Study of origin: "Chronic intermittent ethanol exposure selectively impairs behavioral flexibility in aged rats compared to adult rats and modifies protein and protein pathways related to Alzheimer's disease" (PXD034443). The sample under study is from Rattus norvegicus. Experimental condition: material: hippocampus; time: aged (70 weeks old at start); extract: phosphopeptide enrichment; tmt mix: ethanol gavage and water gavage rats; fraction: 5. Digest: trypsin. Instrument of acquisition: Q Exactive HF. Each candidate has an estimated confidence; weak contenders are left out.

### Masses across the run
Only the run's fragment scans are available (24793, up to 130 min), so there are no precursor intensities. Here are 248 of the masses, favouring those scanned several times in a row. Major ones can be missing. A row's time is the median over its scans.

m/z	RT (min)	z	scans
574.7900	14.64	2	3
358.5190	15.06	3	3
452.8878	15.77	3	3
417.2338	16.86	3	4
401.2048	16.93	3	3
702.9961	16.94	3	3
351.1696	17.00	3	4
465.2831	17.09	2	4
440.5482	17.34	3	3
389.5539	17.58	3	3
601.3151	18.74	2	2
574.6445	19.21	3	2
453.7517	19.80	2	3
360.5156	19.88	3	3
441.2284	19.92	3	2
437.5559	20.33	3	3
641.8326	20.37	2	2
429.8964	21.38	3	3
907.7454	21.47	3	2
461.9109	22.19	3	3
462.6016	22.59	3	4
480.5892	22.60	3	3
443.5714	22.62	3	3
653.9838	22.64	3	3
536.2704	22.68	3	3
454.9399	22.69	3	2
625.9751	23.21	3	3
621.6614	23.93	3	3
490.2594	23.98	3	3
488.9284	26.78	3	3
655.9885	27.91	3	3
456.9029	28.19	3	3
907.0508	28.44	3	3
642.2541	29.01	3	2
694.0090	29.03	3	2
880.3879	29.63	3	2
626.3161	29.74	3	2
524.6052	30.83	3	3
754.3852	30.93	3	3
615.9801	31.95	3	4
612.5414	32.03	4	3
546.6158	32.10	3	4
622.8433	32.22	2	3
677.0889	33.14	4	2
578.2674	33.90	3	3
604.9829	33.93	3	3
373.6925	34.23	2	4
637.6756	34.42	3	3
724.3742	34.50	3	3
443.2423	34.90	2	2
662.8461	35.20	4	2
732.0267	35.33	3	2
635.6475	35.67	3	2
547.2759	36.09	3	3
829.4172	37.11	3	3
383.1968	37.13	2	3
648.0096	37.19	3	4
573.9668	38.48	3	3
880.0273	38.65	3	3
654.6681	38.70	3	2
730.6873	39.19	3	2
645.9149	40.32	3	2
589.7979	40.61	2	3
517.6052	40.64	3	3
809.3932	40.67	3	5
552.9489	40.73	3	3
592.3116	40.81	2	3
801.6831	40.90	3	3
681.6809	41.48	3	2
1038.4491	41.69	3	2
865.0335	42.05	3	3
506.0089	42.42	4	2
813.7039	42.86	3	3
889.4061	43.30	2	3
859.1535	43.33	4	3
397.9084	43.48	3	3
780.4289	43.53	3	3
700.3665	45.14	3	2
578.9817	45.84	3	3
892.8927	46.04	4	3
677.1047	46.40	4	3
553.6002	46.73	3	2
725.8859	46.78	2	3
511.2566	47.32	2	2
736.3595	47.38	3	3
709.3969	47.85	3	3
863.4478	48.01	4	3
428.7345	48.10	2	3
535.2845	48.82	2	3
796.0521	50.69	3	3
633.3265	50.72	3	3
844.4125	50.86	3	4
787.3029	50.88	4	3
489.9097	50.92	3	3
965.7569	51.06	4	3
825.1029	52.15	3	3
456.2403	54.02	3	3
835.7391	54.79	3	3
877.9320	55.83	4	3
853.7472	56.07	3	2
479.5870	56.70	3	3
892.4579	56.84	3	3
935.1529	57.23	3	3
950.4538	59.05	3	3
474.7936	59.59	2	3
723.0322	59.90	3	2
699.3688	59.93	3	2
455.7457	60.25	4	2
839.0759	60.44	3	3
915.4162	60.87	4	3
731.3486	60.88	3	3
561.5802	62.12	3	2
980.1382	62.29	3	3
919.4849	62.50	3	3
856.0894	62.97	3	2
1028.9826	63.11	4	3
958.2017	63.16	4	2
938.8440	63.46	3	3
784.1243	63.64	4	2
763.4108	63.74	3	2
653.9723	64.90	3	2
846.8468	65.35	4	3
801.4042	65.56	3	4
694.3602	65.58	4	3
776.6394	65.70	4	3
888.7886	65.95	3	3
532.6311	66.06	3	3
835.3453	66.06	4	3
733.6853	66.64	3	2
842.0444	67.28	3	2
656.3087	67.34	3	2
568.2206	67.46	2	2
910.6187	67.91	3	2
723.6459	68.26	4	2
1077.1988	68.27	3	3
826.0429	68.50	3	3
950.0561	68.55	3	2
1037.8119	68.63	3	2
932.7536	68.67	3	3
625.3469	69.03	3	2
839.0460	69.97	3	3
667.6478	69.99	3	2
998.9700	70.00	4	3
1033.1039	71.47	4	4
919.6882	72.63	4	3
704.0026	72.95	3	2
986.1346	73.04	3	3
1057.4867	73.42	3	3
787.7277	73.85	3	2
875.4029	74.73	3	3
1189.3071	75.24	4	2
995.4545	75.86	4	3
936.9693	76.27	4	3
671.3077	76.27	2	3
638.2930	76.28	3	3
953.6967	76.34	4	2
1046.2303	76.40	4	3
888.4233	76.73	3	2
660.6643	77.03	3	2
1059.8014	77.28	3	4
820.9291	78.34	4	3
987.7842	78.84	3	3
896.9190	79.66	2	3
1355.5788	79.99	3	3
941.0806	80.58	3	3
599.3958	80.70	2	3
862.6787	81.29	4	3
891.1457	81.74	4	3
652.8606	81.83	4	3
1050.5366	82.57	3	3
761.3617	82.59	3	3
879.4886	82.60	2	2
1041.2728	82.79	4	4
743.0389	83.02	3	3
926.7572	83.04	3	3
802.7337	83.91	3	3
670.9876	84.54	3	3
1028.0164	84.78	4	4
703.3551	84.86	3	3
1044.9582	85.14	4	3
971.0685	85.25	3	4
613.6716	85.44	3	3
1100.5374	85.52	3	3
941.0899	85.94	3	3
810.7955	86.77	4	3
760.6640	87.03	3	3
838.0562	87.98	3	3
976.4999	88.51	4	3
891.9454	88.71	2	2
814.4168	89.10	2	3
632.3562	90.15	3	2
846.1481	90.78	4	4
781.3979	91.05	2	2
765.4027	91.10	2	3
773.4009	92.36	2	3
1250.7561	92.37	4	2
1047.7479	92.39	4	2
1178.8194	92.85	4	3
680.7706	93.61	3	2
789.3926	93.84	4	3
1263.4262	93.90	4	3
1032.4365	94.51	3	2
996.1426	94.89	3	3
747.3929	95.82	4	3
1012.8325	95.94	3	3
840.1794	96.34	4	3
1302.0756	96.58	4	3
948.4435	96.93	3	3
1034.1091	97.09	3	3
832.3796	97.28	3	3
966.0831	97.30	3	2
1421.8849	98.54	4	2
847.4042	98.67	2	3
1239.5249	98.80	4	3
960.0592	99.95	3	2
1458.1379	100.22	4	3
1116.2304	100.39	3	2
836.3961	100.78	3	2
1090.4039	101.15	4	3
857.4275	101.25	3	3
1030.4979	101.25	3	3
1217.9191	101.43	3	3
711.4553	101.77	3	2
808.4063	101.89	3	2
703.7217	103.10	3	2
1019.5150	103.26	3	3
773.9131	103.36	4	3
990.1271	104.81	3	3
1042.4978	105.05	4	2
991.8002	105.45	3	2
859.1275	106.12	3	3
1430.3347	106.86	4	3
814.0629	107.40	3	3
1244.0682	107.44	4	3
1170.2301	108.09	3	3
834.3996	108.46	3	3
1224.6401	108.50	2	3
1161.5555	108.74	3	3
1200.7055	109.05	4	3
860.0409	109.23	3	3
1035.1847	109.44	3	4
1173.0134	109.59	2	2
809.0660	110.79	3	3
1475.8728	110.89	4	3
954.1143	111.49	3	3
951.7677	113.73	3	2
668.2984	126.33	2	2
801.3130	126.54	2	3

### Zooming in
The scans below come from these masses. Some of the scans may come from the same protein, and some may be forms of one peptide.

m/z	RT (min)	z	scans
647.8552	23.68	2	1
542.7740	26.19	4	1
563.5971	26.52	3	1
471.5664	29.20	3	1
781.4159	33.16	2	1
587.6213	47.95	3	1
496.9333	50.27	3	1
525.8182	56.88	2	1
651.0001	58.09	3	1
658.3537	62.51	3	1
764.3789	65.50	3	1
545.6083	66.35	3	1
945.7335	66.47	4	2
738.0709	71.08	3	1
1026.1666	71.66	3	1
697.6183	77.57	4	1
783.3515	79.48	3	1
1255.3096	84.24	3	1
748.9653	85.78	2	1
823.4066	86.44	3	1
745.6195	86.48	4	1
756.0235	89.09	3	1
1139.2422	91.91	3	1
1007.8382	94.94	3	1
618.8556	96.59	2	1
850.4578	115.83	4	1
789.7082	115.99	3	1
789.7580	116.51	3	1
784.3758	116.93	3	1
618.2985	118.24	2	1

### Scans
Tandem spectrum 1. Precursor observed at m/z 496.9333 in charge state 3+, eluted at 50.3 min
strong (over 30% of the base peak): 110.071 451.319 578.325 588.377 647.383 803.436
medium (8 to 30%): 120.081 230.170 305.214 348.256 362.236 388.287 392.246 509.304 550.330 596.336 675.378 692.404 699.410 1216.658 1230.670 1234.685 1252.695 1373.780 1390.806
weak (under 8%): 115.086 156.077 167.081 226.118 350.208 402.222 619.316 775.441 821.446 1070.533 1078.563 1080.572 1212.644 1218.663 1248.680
Suggested sequence: (+304.21)-GFS(+79.97)PQHK(+304.21)
P(correct): 0.99
Source protein: Protein phosphatase 3 catalytic subunit alpha (Ppp3ca, P63329)
Peak annotations: H immonium at 110.071, F immonium at 120.081, int PQ at 226.118, cleaved tag at 305.214, y3-NH3 2+ at 350.208, b1 at 362.236, y1 at 451.319, b2 at 509.304, b3-H3PO4 at 578.325, y2 at 588.377, b4-H3PO4 at 675.378, y3-NH3 at 699.410, b5-H3PO4 at 803.436

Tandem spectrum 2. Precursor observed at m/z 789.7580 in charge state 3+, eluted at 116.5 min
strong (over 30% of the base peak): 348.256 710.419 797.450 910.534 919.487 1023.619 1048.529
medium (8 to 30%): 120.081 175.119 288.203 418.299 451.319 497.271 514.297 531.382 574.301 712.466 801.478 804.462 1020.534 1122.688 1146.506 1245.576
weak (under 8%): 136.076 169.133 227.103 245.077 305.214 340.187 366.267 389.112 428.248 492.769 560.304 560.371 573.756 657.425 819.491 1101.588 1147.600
Suggested sequence: (+304.21)-LLGS(+79.97)M(+15.99)DEVVLLSPVPELR
P(correct): 0.99
Source protein: Anaphase-promoting complex subunit 1 (Anapc1, A6HQ36)
Peak annotations: y1 at 175.119, int PE at 227.103, int DE at 245.077, y2 at 288.203, cleaved tag at 305.214, int PEL at 340.187, b1 at 418.299, y4-NH3 at 497.271, y4 at 514.297, b2 at 531.382, b4-H3PO4 at 657.425, y6 at 710.419, y7 at 797.450, b5-H3PO4 at 804.462, y8 at 910.534, b6-H3PO4 at 919.487, y9 at 1023.619, b7-H3PO4 at 1048.529, y10 at 1122.688, b7 at 1146.506, b8-H3PO4 at 1147.600, b8 at 1245.576

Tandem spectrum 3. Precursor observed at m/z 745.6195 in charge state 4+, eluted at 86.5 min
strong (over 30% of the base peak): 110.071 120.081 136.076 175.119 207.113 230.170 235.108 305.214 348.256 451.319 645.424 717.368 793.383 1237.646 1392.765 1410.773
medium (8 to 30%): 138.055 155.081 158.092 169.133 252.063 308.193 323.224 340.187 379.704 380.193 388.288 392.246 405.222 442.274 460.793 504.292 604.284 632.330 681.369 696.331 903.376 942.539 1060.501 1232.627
Suggested sequence: (+304.21)-K(+304.21)NS(+79.97)ITEISDNEDDLLEYHR
P(correct): 0.85
Alternatives: another sequence or form 0.15
Source protein: Pleckstrin homology-like domain, family B, member 1 (Phldb1, A0ABK0LXJ5)
Peak annotations: H immonium at 110.071, Y immonium at 136.076, y1-NH3 at 158.092, y1 at 175.119, cleaved tag at 305.214, b3-H3PO4 2+ at 460.793, y4 at 604.284, b6 2+ at 681.369, y5 at 717.368, y8 at 1060.501

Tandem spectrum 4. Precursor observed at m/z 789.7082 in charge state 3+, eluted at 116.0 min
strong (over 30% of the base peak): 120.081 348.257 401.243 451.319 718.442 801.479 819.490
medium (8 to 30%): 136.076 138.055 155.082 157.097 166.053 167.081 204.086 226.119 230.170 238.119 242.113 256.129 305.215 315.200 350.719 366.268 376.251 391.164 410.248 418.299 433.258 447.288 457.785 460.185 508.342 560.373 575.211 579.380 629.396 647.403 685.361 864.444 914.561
Suggested sequence: (+304.21)-AALSATIFSEGQTLDS(+79.97)PQM(+15.99)
P(correct): 0.95
Source protein: Methylthioribose-1-phosphate isomerase (Mri1, Q5HZE4)
Peak annotations: F immonium at 120.081, y1 at 166.053, int PQ at 226.119, cleaved tag at 305.215, a1 at 348.257, b1 at 376.251, y3 at 391.164, b2 at 447.288, y4-H3PO4 at 460.185, b3 at 560.373, y5-H3PO4 at 575.211, b4-H2O at 629.396, b4 at 647.403, b5 at 718.442, b6-H2O at 801.479, b6 at 819.490, b7-H2O at 914.561

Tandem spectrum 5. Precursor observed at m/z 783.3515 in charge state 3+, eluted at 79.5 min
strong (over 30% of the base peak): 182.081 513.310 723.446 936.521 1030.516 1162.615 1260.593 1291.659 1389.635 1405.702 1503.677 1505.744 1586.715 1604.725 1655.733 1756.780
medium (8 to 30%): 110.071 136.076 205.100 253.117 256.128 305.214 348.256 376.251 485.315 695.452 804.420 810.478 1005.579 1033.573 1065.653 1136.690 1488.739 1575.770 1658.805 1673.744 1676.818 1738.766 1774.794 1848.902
Suggested sequence: (+304.21)-AHPLSGS(+79.97)PEENTSTATMAY
P(correct): 0.99
Source protein: Rho GTPase activating protein 32 (Arhgap32, A0ABK0LN08)
Peak annotations: H immonium at 110.071, Y immonium at 136.076, y1 at 182.081, y2 at 253.117, cleaved tag at 305.214, a1 at 348.256, b1 at 376.251, a2 at 485.315, b2 at 513.310, a4 at 695.452, b4 at 723.446, b5 at 810.478, b7-H3PO4 at 936.521, b8-H3PO4 at 1033.573, b9-H3PO4 at 1162.615, b9 at 1260.593, b10-H3PO4 at 1291.659, b10 at 1389.635, b11-H3PO4 at 1405.702, b11 at 1503.677, b12-H2O at 1586.715, b12 at 1604.725, b13-H2O at 1673.744, b14-H2O at 1774.794

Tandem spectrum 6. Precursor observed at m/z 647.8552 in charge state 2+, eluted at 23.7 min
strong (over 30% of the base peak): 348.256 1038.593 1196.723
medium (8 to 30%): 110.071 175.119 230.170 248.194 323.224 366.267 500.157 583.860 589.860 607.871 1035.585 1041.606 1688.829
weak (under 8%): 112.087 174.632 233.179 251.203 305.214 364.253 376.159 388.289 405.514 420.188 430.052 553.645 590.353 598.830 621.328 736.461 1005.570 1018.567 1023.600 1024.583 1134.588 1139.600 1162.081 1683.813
Suggested sequence: not identified

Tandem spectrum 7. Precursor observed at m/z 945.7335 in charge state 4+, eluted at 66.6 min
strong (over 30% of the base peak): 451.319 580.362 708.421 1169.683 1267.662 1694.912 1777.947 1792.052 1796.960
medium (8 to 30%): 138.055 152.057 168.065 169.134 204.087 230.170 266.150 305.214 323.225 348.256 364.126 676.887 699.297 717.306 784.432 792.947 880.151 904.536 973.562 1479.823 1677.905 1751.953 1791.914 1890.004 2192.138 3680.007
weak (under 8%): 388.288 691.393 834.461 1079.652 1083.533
Suggested sequence: (+304.21)-K(+304.21)DVEAGGSQSQTPGSTASSEPVS(+79.97)PVQEK(+304.21)
P(correct): 0.90
Source protein: Rho GTPase activating protein 32 (Arhgap32, A0ABK0LN08)
Peak annotations: cleaved tag at 305.214, int PVS(+79.97) at 364.126, y1 at 451.319, y2 at 580.362, b8 2+ at 676.887, y3-NH3 at 691.393, y3 at 708.421, b10 2+ at 784.432, y5 at 904.536, y6-H3PO4 at 973.562, y8-H3PO4 at 1169.683, y8 at 1267.662, b11-H2O at 1677.905, b12 at 1796.960, b17-H2O at 2192.138

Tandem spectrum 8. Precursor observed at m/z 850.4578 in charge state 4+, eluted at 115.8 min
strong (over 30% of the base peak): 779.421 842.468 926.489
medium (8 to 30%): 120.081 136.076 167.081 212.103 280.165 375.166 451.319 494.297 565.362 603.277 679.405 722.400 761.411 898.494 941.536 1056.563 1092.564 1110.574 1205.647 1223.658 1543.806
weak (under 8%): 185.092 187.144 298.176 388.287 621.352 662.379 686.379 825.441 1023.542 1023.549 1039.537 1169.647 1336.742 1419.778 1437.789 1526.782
Suggested sequence: (+304.21)-SQTTGFPSLITIFSAPNYLDVYNNK(+304.21)
P(correct): 0.99
Source protein: Protein phosphatase 3 catalytic subunit alpha (Ppp3ca, P63329) (or a close relative)
Peak annotations: F immonium at 120.081, Y immonium at 136.076, int PS-H2O at 167.081, int PS at 185.092, int PN at 212.103, int PSL-H2O at 280.165, int PSL at 298.176, int PNY at 375.166, y1 at 451.319, y2 at 565.362, int PNYLD at 603.277, b3 at 621.352, y3-NH3 at 662.379, y3 at 679.405, b4 at 722.400, b5-H2O at 761.411, b5 at 779.421, y4-NH3 at 825.441, y4 at 842.468, a6 at 898.494, b6 at 926.489, y5 at 941.536, b7 at 1023.542, y6-NH3 at 1039.537, y6 at 1056.563, b8-H2O at 1092.564, b8 at 1110.574, y7 at 1169.647, b9-H2O at 1205.647, b9 at 1223.658, b10 at 1336.742, b11-H2O at 1419.778, b11 at 1437.789, y10-NH3 at 1526.782, y10 at 1543.806

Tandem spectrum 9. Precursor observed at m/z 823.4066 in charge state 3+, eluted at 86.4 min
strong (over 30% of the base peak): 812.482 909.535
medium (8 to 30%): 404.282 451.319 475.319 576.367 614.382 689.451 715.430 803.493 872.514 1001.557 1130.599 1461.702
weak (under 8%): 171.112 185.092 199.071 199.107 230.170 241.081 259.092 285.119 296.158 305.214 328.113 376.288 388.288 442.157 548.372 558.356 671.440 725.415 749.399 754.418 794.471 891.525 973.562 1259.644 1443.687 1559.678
Suggested sequence: (+304.21)-VATLNS(+79.97)EEESDPPTYK(+304.21)
P(correct): 0.99
Source protein: Vigilin (Hdlbp, Q9Z1A6)
Peak annotations: int PT-CO at 171.112, int PT at 199.107, int EE-H2O at 241.081, int EE at 259.092, int PPT at 296.158, cleaved tag at 305.214, a1 at 376.288, b1 at 404.282, y1 at 451.319, b2 at 475.319, a3 at 548.372, b3-H2O at 558.356, b3 at 576.367, y2 at 614.382, b4-H2O at 671.440, b4 at 689.451, y3 at 715.430, y4-H2O at 794.471, b5 at 803.493, y4 at 812.482, b6-H3PO4 at 872.514, y5-H2O at 891.525, y5 at 909.535, b7-H3PO4 at 1001.557, b8-H3PO4 at 1130.599, b9-H3PO4 at 1259.644, b11-H3PO4 at 1461.702, b11 at 1559.678

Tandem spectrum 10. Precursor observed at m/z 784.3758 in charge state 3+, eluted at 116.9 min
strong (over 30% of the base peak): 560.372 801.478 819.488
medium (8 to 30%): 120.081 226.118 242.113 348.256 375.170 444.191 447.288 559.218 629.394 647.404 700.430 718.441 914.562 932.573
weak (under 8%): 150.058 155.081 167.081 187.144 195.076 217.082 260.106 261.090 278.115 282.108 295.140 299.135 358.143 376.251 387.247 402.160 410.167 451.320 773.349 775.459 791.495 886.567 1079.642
Compared with scan 4, this peptide measures about 16.00 Da lighter. Shared peaks include scan 4's b1, b2, b3, b4, b5 and b6. Shifted by that mass: that scan's y1 to 150.058, y3 to 375.170.
Suggested sequence: (+304.21)-AALSATIFSEGQTLDS(+79.97)PQM
P(correct): 0.90
Source protein: Methylthioribose-1-phosphate isomerase (Mri1, Q5HZE4)
Peak annotations: F immonium at 120.081, y1 at 150.058, int SE at 217.082, int PQ at 226.118, y2-H2O at 260.106, y2-NH3 at 261.090, y2 at 278.115, a1 at 348.256, y3-NH3 at 358.143, y3 at 375.170, b1 at 376.251, int SEGQ at 402.160, y4-H3PO4 at 444.191, b2 at 447.288, y5-H3PO4 at 559.218, b3 at 560.372, b4-H2O at 629.394, b4 at 647.404, b5-H2O at 700.430, b5 at 718.441, y7-H3PO4 at 773.349, a6 at 791.495, b6-H2O at 801.478, b6 at 819.488, b7-H2O at 914.562, b7 at 932.573, b8 at 1079.642

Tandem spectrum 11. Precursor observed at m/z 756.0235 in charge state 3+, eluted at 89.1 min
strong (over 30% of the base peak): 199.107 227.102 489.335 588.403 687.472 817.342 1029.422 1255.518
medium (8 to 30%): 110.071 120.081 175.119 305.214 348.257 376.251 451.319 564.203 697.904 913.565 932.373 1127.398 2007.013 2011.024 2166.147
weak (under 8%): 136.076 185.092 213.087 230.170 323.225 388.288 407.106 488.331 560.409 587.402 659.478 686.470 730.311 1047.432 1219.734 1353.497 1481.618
Suggested sequence: (+304.21)-ALVVPEPEPDSDS(+79.97)NQER
P(correct): 0.85
Alternatives: (+304.21)-ALVVPEPEPDS(+79.97)DSNQER 0.10
Localization is not certain.
Source protein: E3 ubiquitin protein ligase (Rnf20, D3ZYQ9)
Peak annotations for the first candidate: y1 at 175.119, int PD-CO at 185.092, int PE-CO at 199.107, int PD at 213.087, int PE at 227.102, cleaved tag at 305.214, a1 at 348.257, b1 at 376.251, b2 at 489.335, a3 at 560.409, y9 2+ at 564.203, b3 at 588.403, a4 at 659.478, b4 at 687.472, y6-H3PO4 at 730.311, y7-H3PO4 at 817.342, b6 at 913.565, y8-H3PO4 at 932.373, y9-H3PO4 at 1029.422, y9 at 1127.398, y11-H3PO4 at 1255.518, y11 at 1353.497, y13-H3PO4 at 1481.618

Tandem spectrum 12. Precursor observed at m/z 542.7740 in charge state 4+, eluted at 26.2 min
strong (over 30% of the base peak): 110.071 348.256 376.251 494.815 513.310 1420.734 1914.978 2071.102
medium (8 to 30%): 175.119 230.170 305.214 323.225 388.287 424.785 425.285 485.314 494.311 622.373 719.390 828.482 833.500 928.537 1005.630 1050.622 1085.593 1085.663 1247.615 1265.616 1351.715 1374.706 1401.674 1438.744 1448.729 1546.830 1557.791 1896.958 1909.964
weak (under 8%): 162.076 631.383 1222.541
Suggested sequence: (+304.21)-AHHS(+79.97)GEDSDLK(+304.21)QR
P(correct): 0.99
Source protein: Band 4.1-like protein 4A (Epb41l4a, A0A0G2JW20)
Peak annotations: H immonium at 110.071, y1 at 175.119, cleaved tag at 305.214, a1 at 348.256, b1 at 376.251, y4 2+ at 424.785, a2 at 485.314, b2 at 513.310, a3 at 622.373, b4-H3PO4 at 719.390, y6 at 1050.622, b9-H3PO4 at 1222.541, y9 at 1351.715, y10-H3PO4 at 1420.734, y11-H3PO4 at 1557.791

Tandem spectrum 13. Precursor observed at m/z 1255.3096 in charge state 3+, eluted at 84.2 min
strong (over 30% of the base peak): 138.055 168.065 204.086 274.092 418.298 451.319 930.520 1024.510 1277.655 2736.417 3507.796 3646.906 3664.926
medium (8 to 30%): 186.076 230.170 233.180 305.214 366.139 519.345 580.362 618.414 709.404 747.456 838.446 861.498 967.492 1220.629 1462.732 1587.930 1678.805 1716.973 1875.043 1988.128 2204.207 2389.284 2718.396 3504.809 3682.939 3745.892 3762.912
Suggested sequence: (+304.21)-LTVENS(+79.97)PK(+304.21)QETGISEGQGPVGEEEEK(+304.21)
P(correct): 0.98
Source protein: Density-regulated protein (Denr, B0BNB2)
Peak annotations: cleaved tag at 305.214, b1 at 418.298, y1 at 451.319, b2 at 519.345, y2 at 580.362, b3 at 618.414, y3 at 709.404, b4 at 747.456, y4 at 838.446, b5 at 861.498, b6-H3PO4 at 930.520, y5 at 967.492, y6 at 1024.510, y8 at 1220.629, y9 at 1277.655, y11 at 1462.732, b9-H3PO4 at 1587.930, y13 at 1678.805, b10-H3PO4 at 1716.973, b12-H3PO4 at 1875.043, b13-H3PO4 at 1988.128, b15-H3PO4 at 2204.207, b17-H3PO4 at 2389.284, y20-H2O at 2718.396, y20 at 2736.417

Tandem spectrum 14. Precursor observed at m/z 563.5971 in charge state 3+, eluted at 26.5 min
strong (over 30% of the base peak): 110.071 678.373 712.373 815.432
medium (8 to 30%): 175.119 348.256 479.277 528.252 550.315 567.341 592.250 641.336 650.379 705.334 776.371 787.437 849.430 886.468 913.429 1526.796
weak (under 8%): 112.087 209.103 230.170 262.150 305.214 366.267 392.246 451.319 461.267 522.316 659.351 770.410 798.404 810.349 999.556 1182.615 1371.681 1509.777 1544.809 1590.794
Suggested sequence: (+304.21)-SSAQHALNS(+79.97)M(+15.99)SR
P(correct): 0.95
Source protein: C-X-C chemokine receptor type 4 (Cxcr4, O08565)
Peak annotations: H immonium at 110.071, R-NH3 immonium at 112.087, y1 at 175.119, int HA at 209.103, y2 at 262.150, cleaved tag at 305.214, b1 at 392.246, b2-H2O at 461.267, b2 at 479.277, a3 at 522.316, b3 at 550.315, y5-H3PO4 at 592.250, a4 at 650.379, b4 at 678.373, y6-H3PO4 at 705.334, y7-H3PO4 at 776.371, a5 at 787.437, b5-NH3 at 798.404, y7-CH4SO at 810.349, b5 at 815.432, b6 at 886.468, y8-H3PO4 at 913.429, b7 at 999.556, b9-H3PO4 at 1182.615

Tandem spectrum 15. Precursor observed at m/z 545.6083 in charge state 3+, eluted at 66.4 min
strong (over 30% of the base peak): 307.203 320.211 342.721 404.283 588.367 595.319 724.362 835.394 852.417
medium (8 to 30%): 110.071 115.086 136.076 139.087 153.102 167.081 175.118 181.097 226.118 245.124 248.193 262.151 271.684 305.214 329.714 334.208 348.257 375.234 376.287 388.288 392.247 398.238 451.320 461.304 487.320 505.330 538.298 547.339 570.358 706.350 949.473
Suggested sequence: (+304.21)-VTT(+79.97)PQEGYISR
P(correct): 0.95
Source protein: Protein MON2 homolog (Mon2, D3ZCG3)
Peak annotations: Y immonium at 136.076, y1 at 175.118, int PQ at 226.118, y2-NH3 at 245.124, y2 at 262.151, cleaved tag at 305.214, y3 at 375.234, a1 at 376.287, b1 at 404.283, b2-H2O at 487.320, b2 at 505.330, y4 at 538.298, b3-H3PO4 at 588.367, y5 at 595.319, y6-H2O at 706.350, y6 at 724.362, y7-NH3 at 835.394, y7 at 852.417, y8 at 949.473

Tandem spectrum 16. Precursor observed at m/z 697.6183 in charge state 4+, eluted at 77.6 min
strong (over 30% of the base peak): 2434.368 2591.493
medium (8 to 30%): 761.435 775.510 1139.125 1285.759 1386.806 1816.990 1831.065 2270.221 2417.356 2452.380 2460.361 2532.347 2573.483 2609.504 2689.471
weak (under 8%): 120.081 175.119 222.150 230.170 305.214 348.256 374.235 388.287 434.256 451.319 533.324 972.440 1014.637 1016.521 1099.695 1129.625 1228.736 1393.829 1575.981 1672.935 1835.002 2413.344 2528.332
Suggested sequence: (+304.21)-EVLDAS(+79.97)DK(+304.21)EGLS(+79.97)PAK(+304.21)R
P(correct): 0.90
Source protein: Serine/threonine-protein kinase PRP4 homolog (Prp4k, Q5RKH1)
Peak annotations: y1 at 175.119, cleaved tag at 305.214, b1 at 434.256, b2 at 533.324, b4 at 761.435, y4 at 775.510, y7-H3PO4 at 1014.637, b7-H3PO4 at 1016.521, y9-H3PO4 at 1575.981

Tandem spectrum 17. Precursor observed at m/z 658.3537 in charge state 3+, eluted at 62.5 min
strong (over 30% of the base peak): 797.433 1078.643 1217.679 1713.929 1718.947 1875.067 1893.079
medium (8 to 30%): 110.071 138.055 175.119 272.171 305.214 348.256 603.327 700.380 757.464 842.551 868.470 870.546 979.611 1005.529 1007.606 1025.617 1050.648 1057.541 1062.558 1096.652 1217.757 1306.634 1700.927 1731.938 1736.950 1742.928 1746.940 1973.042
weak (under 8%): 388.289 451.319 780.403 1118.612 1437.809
Suggested sequence: (+304.21)-RVQS(+79.97)LHAPPPSMIR
P(correct): 0.99
Source protein: Rho GTPase activating protein 32 (Arhgap32, A0ABK0LN08)
Peak annotations: H immonium at 110.071, y1 at 175.119, cleaved tag at 305.214, y5 at 603.327, y6 at 700.380, b4-H3PO4 at 757.464, y7-NH3 at 780.403, y7 at 797.433, y8 at 868.470, b5-H3PO4 at 870.546, y9 at 1005.529, b6-H3PO4 at 1007.606, b7-H3PO4 at 1078.643, y10 at 1118.612, p at 1973.042

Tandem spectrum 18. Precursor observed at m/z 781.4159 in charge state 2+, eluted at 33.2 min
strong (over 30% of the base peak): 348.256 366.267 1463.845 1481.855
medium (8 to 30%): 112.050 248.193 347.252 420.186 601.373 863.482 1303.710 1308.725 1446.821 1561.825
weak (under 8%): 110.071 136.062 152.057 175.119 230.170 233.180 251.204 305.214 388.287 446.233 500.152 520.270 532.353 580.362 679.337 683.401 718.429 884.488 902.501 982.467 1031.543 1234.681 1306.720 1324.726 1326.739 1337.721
Suggested sequence: (+304.21)-ARS(+79.97)PADEK(+304.21)
P(correct): 0.90
Source protein: Serine/threonine-protein kinase PRP4 homolog (Prp4k, Q5RKH1)
Peak annotations: cleaved tag at 305.214, a1 at 348.256, b2 at 532.353, y2 at 580.362, b3-H3PO4 at 601.373, y5 at 863.482, b6-H3PO4 at 884.488, b6 at 982.467, p at 1561.825

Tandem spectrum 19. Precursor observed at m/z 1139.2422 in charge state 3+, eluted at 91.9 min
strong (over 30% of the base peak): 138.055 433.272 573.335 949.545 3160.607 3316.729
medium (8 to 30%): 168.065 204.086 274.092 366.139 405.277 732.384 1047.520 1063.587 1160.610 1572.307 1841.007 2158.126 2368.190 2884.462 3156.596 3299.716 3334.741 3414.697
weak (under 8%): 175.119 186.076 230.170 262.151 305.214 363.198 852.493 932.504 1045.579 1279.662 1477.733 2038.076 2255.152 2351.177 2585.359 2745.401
Suggested sequence: (+304.21)-QPSDTVLDTTDEK(+304.21)SENPPLS(+79.97)PLTSR
P(correct): 0.99
Source protein: GPRIN family member 3 (Gprin3, A0ABK0LZG4)
Peak annotations: y1 at 175.119, y2 at 262.151, cleaved tag at 305.214, y3 at 363.198, a1 at 405.277, b1 at 433.272, y5 at 573.335, b4 at 732.384, y8-H3PO4 at 852.493, b6 at 932.504, y9-H3PO4 at 949.545, b7 at 1045.579, y9 at 1047.520, y10-H3PO4 at 1063.587, b8 at 1160.610, y12-H3PO4 at 1279.662, b11 at 1477.733, b24-H3PO4 2+ at 1572.307, y14-H3PO4 at 1841.007, y17-H3PO4 at 2158.126, b15 at 2255.152, b16-H2O at 2351.177, b20-H3PO4 at 2745.401

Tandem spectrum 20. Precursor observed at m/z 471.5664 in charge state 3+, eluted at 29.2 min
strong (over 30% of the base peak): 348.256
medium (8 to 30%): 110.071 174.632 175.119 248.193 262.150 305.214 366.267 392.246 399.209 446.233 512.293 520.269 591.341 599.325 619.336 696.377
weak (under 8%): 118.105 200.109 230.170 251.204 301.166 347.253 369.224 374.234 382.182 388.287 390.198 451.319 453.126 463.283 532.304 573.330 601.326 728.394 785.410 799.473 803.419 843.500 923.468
Suggested sequence: (+304.21)-SAS(+79.97)SPSLHSR
P(correct): 0.50
Alternatives: (+304.21)-SASS(+79.97)PSLHSR 0.50
Localization is not certain.
Source protein: Anaphase-promoting complex subunit 1 (Anapc1, A6HQ36)
Peak annotations for the first candidate: H immonium at 110.071, y1 at 175.119, y3 2+ at 200.109, y2 at 262.150, cleaved tag at 305.214, y3-NH3 at 382.182, b1 at 392.246, y3 at 399.209, b2 at 463.283, y4 at 512.293, b3-H3PO4 at 532.304, y5 at 599.325, b4-H3PO4 at 619.336, y6 at 696.377, b6-H3PO4 at 803.419, y9-H3PO4 at 923.468

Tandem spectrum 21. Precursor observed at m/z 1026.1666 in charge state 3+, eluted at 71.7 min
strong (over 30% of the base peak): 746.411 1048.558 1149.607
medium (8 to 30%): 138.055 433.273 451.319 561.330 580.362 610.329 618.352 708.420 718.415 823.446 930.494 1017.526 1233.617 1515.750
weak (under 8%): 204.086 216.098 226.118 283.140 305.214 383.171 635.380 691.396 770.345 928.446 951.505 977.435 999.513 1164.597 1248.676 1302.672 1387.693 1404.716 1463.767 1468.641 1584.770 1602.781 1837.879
Suggested sequence: (+304.21)-QGAGQPSSFS(+79.97)PGQSQVTPQDQEK(+304.21)
P(correct): 0.99
Source protein: Cleavage stimulation factor subunit 2, tau variant (Cstf2t, A0ABK0L6W5)
Peak annotations: int QS at 216.098, int QP at 226.118, int GQP at 283.140, cleaved tag at 305.214, b1 at 433.273, y1 at 451.319, b3 at 561.330, y2 at 580.362, b4 at 618.352, y3-NH3 at 691.396, y3 at 708.420, a5 at 718.415, b5 at 746.411, y4 at 823.446, b7 at 930.494, y5 at 951.505, b8-H2O at 999.513, b8 at 1017.526, y6 at 1048.558, y7 at 1149.607, b9 at 1164.597, b10-H3PO4 at 1233.617, y8 at 1248.676, b12-H3PO4 at 1387.693, y10 at 1463.767, b12-NH3 at 1468.641, b13-H3PO4 at 1515.750, b14-H3PO4 at 1602.781

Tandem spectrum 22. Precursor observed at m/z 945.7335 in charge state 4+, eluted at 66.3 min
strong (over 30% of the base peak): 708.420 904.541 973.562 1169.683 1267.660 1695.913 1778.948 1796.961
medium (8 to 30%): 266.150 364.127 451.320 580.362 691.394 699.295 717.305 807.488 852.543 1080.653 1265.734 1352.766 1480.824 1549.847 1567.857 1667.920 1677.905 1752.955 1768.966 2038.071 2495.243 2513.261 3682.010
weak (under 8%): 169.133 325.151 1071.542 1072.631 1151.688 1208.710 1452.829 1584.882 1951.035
The same precursor as scan 7 and at about the same time. Recurring here: that scan's b12, y1, y2, y3, y5 and y8.
Suggested sequence: (+304.21)-K(+304.21)DVEAGGSQSQTPGSTASSEPVS(+79.97)PVQEK(+304.21)
P(correct): 0.99
Source protein: Rho GTPase activating protein 32 (Arhgap32, A0ABK0LN08)
Peak annotations: int PVS(+79.97) at 364.127, y1 at 451.320, y2 at 580.362, y3-NH3 at 691.394, y3 at 708.420, y4 at 807.488, b2 at 852.543, y5 at 904.541, y6-H3PO4 at 973.562, y6 at 1071.542, y7-H3PO4 at 1072.631, b4 at 1080.653, b5 at 1151.688, y8-H3PO4 at 1169.683, b6 at 1208.710, b7 at 1265.734, y8 at 1267.660, b8 at 1352.766, a9 at 1452.829, b9 at 1480.824, b10-H2O at 1549.847, b10 at 1567.857, a11 at 1667.920, b11-H2O at 1677.905, b11 at 1695.913, a12 at 1768.966, b12-H2O at 1778.948, b12 at 1796.961, b14 at 1951.035, b15 at 2038.071, b20-H2O at 2495.243, b20 at 2513.261

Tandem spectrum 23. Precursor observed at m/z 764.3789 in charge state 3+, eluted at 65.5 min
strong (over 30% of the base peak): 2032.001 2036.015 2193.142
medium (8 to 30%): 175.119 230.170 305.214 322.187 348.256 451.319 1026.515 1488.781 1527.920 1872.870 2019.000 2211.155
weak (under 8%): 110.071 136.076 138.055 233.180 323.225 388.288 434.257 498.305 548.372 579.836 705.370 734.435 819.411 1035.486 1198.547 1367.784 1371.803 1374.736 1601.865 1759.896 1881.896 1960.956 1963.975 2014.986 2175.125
Suggested sequence: (+304.21)-EK(+304.21)EYSENLS(+79.97)NSFR
P(correct): 0.50
Alternatives: (+304.21)-EK(+304.21)EYSENLSNS(+79.97)FR 0.50
Localization is not certain.
Source protein: Contactin-associated protein like 5-4 (Cntnap5d, Q0V8T3)
Peak annotations for the first candidate: Y immonium at 136.076, y1 at 175.119, cleaved tag at 305.214, y2 at 322.187, b1 at 434.257, b3 2+ at 498.305, b4 2+ at 579.836, y6-H3PO4 at 705.370, y7-H3PO4 at 819.411, y9-H3PO4 at 1035.486, y10-H3PO4 at 1198.547, b6 at 1374.736, b7 at 1488.781, b8 at 1601.865, y12-H3PO4 at 1759.896

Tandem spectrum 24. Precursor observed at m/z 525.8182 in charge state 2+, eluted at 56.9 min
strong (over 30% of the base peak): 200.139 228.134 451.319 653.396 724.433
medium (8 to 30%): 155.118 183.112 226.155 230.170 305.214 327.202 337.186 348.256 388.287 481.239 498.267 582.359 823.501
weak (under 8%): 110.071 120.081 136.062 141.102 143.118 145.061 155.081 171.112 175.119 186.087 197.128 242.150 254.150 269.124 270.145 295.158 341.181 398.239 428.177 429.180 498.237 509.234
Suggested sequence: NIVAAMK(+304.21)
P(correct): 0.98
Source protein: Flavin reductase (NADPH) (Blvrb, A0A8I5ZUN1)
Peak annotations: int VA-CO at 143.118, int VA at 171.112, a2 at 200.139, b2 at 228.134, int VAA at 242.150, cleaved tag at 305.214, b3 at 327.202, b4 at 398.239, y1 at 451.319, y2 at 582.359, y3 at 653.396, y4 at 724.433, y5 at 823.501

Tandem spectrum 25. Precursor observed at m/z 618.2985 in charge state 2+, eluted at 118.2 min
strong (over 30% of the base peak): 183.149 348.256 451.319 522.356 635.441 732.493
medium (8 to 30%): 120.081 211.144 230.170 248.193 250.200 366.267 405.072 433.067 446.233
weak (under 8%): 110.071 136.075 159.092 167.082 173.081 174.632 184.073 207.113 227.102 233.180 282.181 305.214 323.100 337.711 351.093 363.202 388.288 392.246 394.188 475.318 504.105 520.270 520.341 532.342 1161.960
Suggested sequence: (+42.01)-M(+15.99)ET(+79.97)TIAK(+304.21)
P(correct): 0.25
Alternatives: (+42.01)-M(+15.99)ETT(+79.97)IAK(+304.21) 0.10; another sequence or form 0.65
Localization is not certain.
Source protein: RCG49534 (Pcdhb4, A6J360), if the peptide is right
Peak annotations for the first candidate: cleaved tag at 305.214, y1 at 451.319, y2 at 522.356, y3 at 635.441

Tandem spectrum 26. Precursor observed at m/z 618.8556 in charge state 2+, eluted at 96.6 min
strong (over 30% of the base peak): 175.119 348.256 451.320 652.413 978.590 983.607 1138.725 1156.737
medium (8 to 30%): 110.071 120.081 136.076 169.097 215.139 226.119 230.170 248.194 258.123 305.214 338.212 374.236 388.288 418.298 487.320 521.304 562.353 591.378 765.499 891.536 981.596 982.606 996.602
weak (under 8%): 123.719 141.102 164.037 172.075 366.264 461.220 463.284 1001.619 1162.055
Suggested sequence: no confident match

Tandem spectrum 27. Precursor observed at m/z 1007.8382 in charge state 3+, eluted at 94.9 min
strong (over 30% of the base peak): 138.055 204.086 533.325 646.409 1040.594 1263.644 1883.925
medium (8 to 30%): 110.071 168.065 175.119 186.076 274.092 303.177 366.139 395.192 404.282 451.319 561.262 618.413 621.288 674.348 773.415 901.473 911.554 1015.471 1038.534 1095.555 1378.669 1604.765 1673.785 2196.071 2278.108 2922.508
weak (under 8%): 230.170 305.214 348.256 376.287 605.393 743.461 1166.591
Suggested sequence: (+304.21)-VELPPAEPLS(+79.97)PEDPAGHQVIEEQR
P(correct): 0.99
Source protein: Pleckstrin homology-like domain, family B, member 1 (Phldb1, A0ABK0LXJ5)
Peak annotations: H immonium at 110.071, y1 at 175.119, y2 at 303.177, cleaved tag at 305.214, a1 at 376.287, int PPAE at 395.192, b1 at 404.282, b2 at 533.325, y4 at 561.262, a3 at 618.413, b3 at 646.409, y5 at 674.348, b4 at 743.461, y6 at 773.415, y7 at 901.473, b6 at 911.554, y8 at 1038.534, b7 at 1040.594, y9 at 1095.555, y10 at 1166.591, y11 at 1263.644, y12 at 1378.669, y14 at 1604.765, y15-H3PO4 at 1673.785, y17-H3PO4 at 1883.925, y21-H3PO4 at 2278.108

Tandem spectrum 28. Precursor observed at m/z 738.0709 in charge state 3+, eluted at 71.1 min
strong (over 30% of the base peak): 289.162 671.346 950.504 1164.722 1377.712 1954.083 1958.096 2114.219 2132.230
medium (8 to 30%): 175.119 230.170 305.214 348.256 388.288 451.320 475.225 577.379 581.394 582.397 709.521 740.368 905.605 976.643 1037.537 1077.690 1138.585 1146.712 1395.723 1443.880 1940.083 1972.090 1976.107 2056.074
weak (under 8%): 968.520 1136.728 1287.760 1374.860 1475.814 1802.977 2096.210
Suggested sequence: (+304.21)-K(+304.21)PAATSPLS(+79.97)PVAN(+0.98)GGR
P(correct): 0.90
Source protein: Pleckstrin homology-like domain, family B, member 1 (Phldb1, A0ABK0LXJ5)
Peak annotations: y1 at 175.119, y3 at 289.162, cleaved tag at 305.214, y5 at 475.225, y7 at 671.346, a1 at 709.521, y8-H3PO4 at 740.368, b3 at 905.605, y10-H3PO4 at 950.504, b4 at 976.643, y11-H3PO4 at 1037.537, b5 at 1077.690, a6 at 1136.728, y12-H3PO4 at 1138.585, b6-H2O at 1146.712, b6 at 1164.722, b8 at 1374.860, y15-H3PO4 at 1377.712, b9-H3PO4 at 1443.880

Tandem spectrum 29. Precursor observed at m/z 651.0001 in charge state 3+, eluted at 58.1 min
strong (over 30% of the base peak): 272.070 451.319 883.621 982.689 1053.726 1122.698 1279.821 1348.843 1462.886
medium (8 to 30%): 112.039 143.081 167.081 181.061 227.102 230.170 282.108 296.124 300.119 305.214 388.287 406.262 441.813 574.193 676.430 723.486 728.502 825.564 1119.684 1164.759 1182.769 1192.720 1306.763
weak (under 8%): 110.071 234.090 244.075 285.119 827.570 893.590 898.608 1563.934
Suggested sequence: (+42.01)-S(+79.97)C(+57.02)TNSPEAVK(+304.21)K(+304.21)
P(correct): 0.50
Alternatives: (+42.01)-SC(+57.02)TNS(+79.97)PEAVK(+304.21)K(+304.21) 0.40; (+42.01)-SC(+57.02)T(+79.97)NSPEAVK(+304.21)K(+304.21) 0.10
Localization is not certain.
Source protein: Protein MON2 homolog (Mon2, D3ZCG3)
Peak annotations for the first candidate: int PE at 227.102, b2-H3PO4 at 272.070, cleaved tag at 305.214, y1 at 451.319, b5-H3PO4 at 574.193, y2 at 883.621, y3 at 982.689, y4 at 1053.726, y5-H2O at 1164.759, y5 at 1182.769, y6 at 1279.821, y7-H2O at 1348.843, y8-H2O at 1462.886, y9-H2O at 1563.934

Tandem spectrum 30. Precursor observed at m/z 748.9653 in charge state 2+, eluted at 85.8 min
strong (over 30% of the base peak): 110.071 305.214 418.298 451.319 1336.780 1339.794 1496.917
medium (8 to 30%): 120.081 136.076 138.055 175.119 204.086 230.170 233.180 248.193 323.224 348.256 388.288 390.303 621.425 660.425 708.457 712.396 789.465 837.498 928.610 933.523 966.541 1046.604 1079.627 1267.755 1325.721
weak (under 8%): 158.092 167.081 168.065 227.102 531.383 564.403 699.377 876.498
Suggested sequence: (+304.21)-ILEESGLK(+304.21)
P(correct): 0.99
Source protein: Flavin reductase (NADPH) (Blvrb, A0A8I5ZUN1)
Peak annotations: cleaved tag at 305.214, a1 at 390.303, b1 at 418.298, y1 at 451.319, b2 at 531.383, y2 at 564.403, y3 at 621.425, b3 at 660.425, y4 at 708.457, b4 at 789.465, y5 at 837.498, b5 at 876.498, b6 at 933.523, y6 at 966.541, b7 at 1046.604, y7 at 1079.627, p at 1496.917

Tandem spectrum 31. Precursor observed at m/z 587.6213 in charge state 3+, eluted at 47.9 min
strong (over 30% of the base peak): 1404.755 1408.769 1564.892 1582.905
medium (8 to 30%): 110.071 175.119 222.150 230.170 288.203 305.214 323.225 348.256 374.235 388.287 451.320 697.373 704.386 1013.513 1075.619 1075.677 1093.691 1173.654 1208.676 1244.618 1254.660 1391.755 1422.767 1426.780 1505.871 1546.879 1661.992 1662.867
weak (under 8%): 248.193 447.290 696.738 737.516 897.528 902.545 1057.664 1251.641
Suggested sequence: no peptide assigned

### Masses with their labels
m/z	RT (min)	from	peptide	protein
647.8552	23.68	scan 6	no label	-
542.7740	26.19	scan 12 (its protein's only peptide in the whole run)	(+304.21)-AHHS(+79.97)GEDSDLK(+304.21)QR	Epb41l4a (rests on one peptide)
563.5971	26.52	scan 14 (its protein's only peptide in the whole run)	(+304.21)-SSAQHALNS(+79.97)M(+15.99)SR	Cxcr4 (rests on one peptide)
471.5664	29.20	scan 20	(+304.21)-SAS(+79.97)SPSLHSR (site uncertain)	Anapc1
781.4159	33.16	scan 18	(+304.21)-ARS(+79.97)PADEK(+304.21)	Prp4k
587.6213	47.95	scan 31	no label	-
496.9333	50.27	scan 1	(+304.21)-GFS(+79.97)PQHK(+304.21)	Ppp3ca
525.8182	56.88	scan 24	NIVAAMK(+304.21)	Blvrb
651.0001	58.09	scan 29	(+42.01)-S(+79.97)C(+57.02)TNSPEAVK(+304.21)K(+304.21) (site uncertain)	Mon2
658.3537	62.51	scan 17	(+304.21)-RVQS(+79.97)LHAPPPSMIR	Arhgap32
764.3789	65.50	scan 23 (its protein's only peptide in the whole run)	(+304.21)-EK(+304.21)EYSENLS(+79.97)NSFR (site uncertain)	Cntnap5d (rests on one peptide)
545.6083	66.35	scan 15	(+304.21)-VTT(+79.97)PQEGYISR	Mon2
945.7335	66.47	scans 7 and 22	(+304.21)-K(+304.21)DVEAGGSQSQTPGSTASSEPVS(+79.97)PVQEK(+304.21)	Arhgap32
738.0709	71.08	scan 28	(+304.21)-K(+304.21)PAATSPLS(+79.97)PVAN(+0.98)GGR	Phldb1
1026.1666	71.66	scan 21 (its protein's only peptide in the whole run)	(+304.21)-QGAGQPSSFS(+79.97)PGQSQVTPQDQEK(+304.21)	Cstf2t (rests on one peptide)
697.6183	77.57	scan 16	(+304.21)-EVLDAS(+79.97)DK(+304.21)EGLS(+79.97)PAK(+304.21)R	Prp4k
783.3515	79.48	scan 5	(+304.21)-AHPLSGS(+79.97)PEENTSTATMAY	Arhgap32
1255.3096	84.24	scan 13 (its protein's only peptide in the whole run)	(+304.21)-LTVENS(+79.97)PK(+304.21)QETGISEGQGPVGEEEEK(+304.21)	Denr (rests on one peptide)
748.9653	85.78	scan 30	(+304.21)-ILEESGLK(+304.21)	Blvrb
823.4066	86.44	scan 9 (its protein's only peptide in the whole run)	(+304.21)-VATLNS(+79.97)EEESDPPTYK(+304.21)	Hdlbp (rests on one peptide)
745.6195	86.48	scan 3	(+304.21)-K(+304.21)NS(+79.97)ITEISDNEDDLLEYHR	Phldb1
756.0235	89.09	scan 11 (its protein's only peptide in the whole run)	(+304.21)-ALVVPEPEPDSDS(+79.97)NQER (site uncertain)	Rnf20 (rests on one peptide)
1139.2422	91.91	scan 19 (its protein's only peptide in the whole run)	(+304.21)-QPSDTVLDTTDEK(+304.21)SENPPLS(+79.97)PLTSR	Gprin3 (rests on one peptide)
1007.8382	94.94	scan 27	(+304.21)-VELPPAEPLS(+79.97)PEDPAGHQVIEEQR	Phldb1
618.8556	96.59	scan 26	no label	-
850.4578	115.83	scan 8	(+304.21)-SQTTGFPSLITIFSAPNYLDVYNNK(+304.21)	Ppp3ca (or a close relative)
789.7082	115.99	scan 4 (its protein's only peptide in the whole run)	(+304.21)-AALSATIFSEGQTLDS(+79.97)PQM(+15.99)	Mri1 (rests on one peptide)
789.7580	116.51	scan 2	(+304.21)-LLGS(+79.97)M(+15.99)DEVVLLSPVPELR	Anapc1
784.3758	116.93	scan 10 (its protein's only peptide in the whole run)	(+304.21)-AALSATIFSEGQTLDS(+79.97)PQM	Mri1 (rests on one peptide)
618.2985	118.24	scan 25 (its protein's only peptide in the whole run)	(+42.01)-M(+15.99)ET(+79.97)TIAK(+304.21) (only a guess)	Pcdhb4, if the peptide is right (rests on one peptide)

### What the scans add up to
- Scans 1 and 8: 2 peptides of Protein phosphatase 3 catalytic subunit alpha (Ppp3ca, P63329). These scans cover residues 294-318 and 460-466 of its 521 residues. 1 of the peptides could also come from a close relative.
- Scans 2 and 20: 2 peptides of Anaphase-promoting complex subunit 1 (Anapc1, A6HQ36). These scans cover residues 331-340 and 544-561 of its 1944 residues.
- Scans 3, 27 and 28: 3 peptides of Pleckstrin homology-like domain, family B, member 1 (Phldb1, A0ABK0LXJ5). These scans cover residues 330-345, 692-710 and 1208-1231 of its 1548 residues.
- Scans 5, 7, 17 and 22: 3 peptides of Rho GTPase activating protein 32 (Arhgap32, A0ABK0LN08). These scans cover residues 859-886, 1271-1289 and 1608-1621 of its 2112 residues.
- Scans 15 and 29: 2 peptides of Protein MON2 homolog (Mon2, D3ZCG3). These scans cover residues 2-12 and 1593-1603 of its 1715 residues.
- Scans 16 and 18: 2 peptides of Serine/threonine-protein kinase PRP4 homolog (Prp4k, Q5RKH1). These scans cover residues 83-98 and 256-263 of its 1007 residues.
- Scans 24 and 30: 2 peptides of Flavin reductase (NADPH) (Blvrb, A0A8I5ZUN1). These scans cover residues 93-99 and 138-145 of its 216 residues.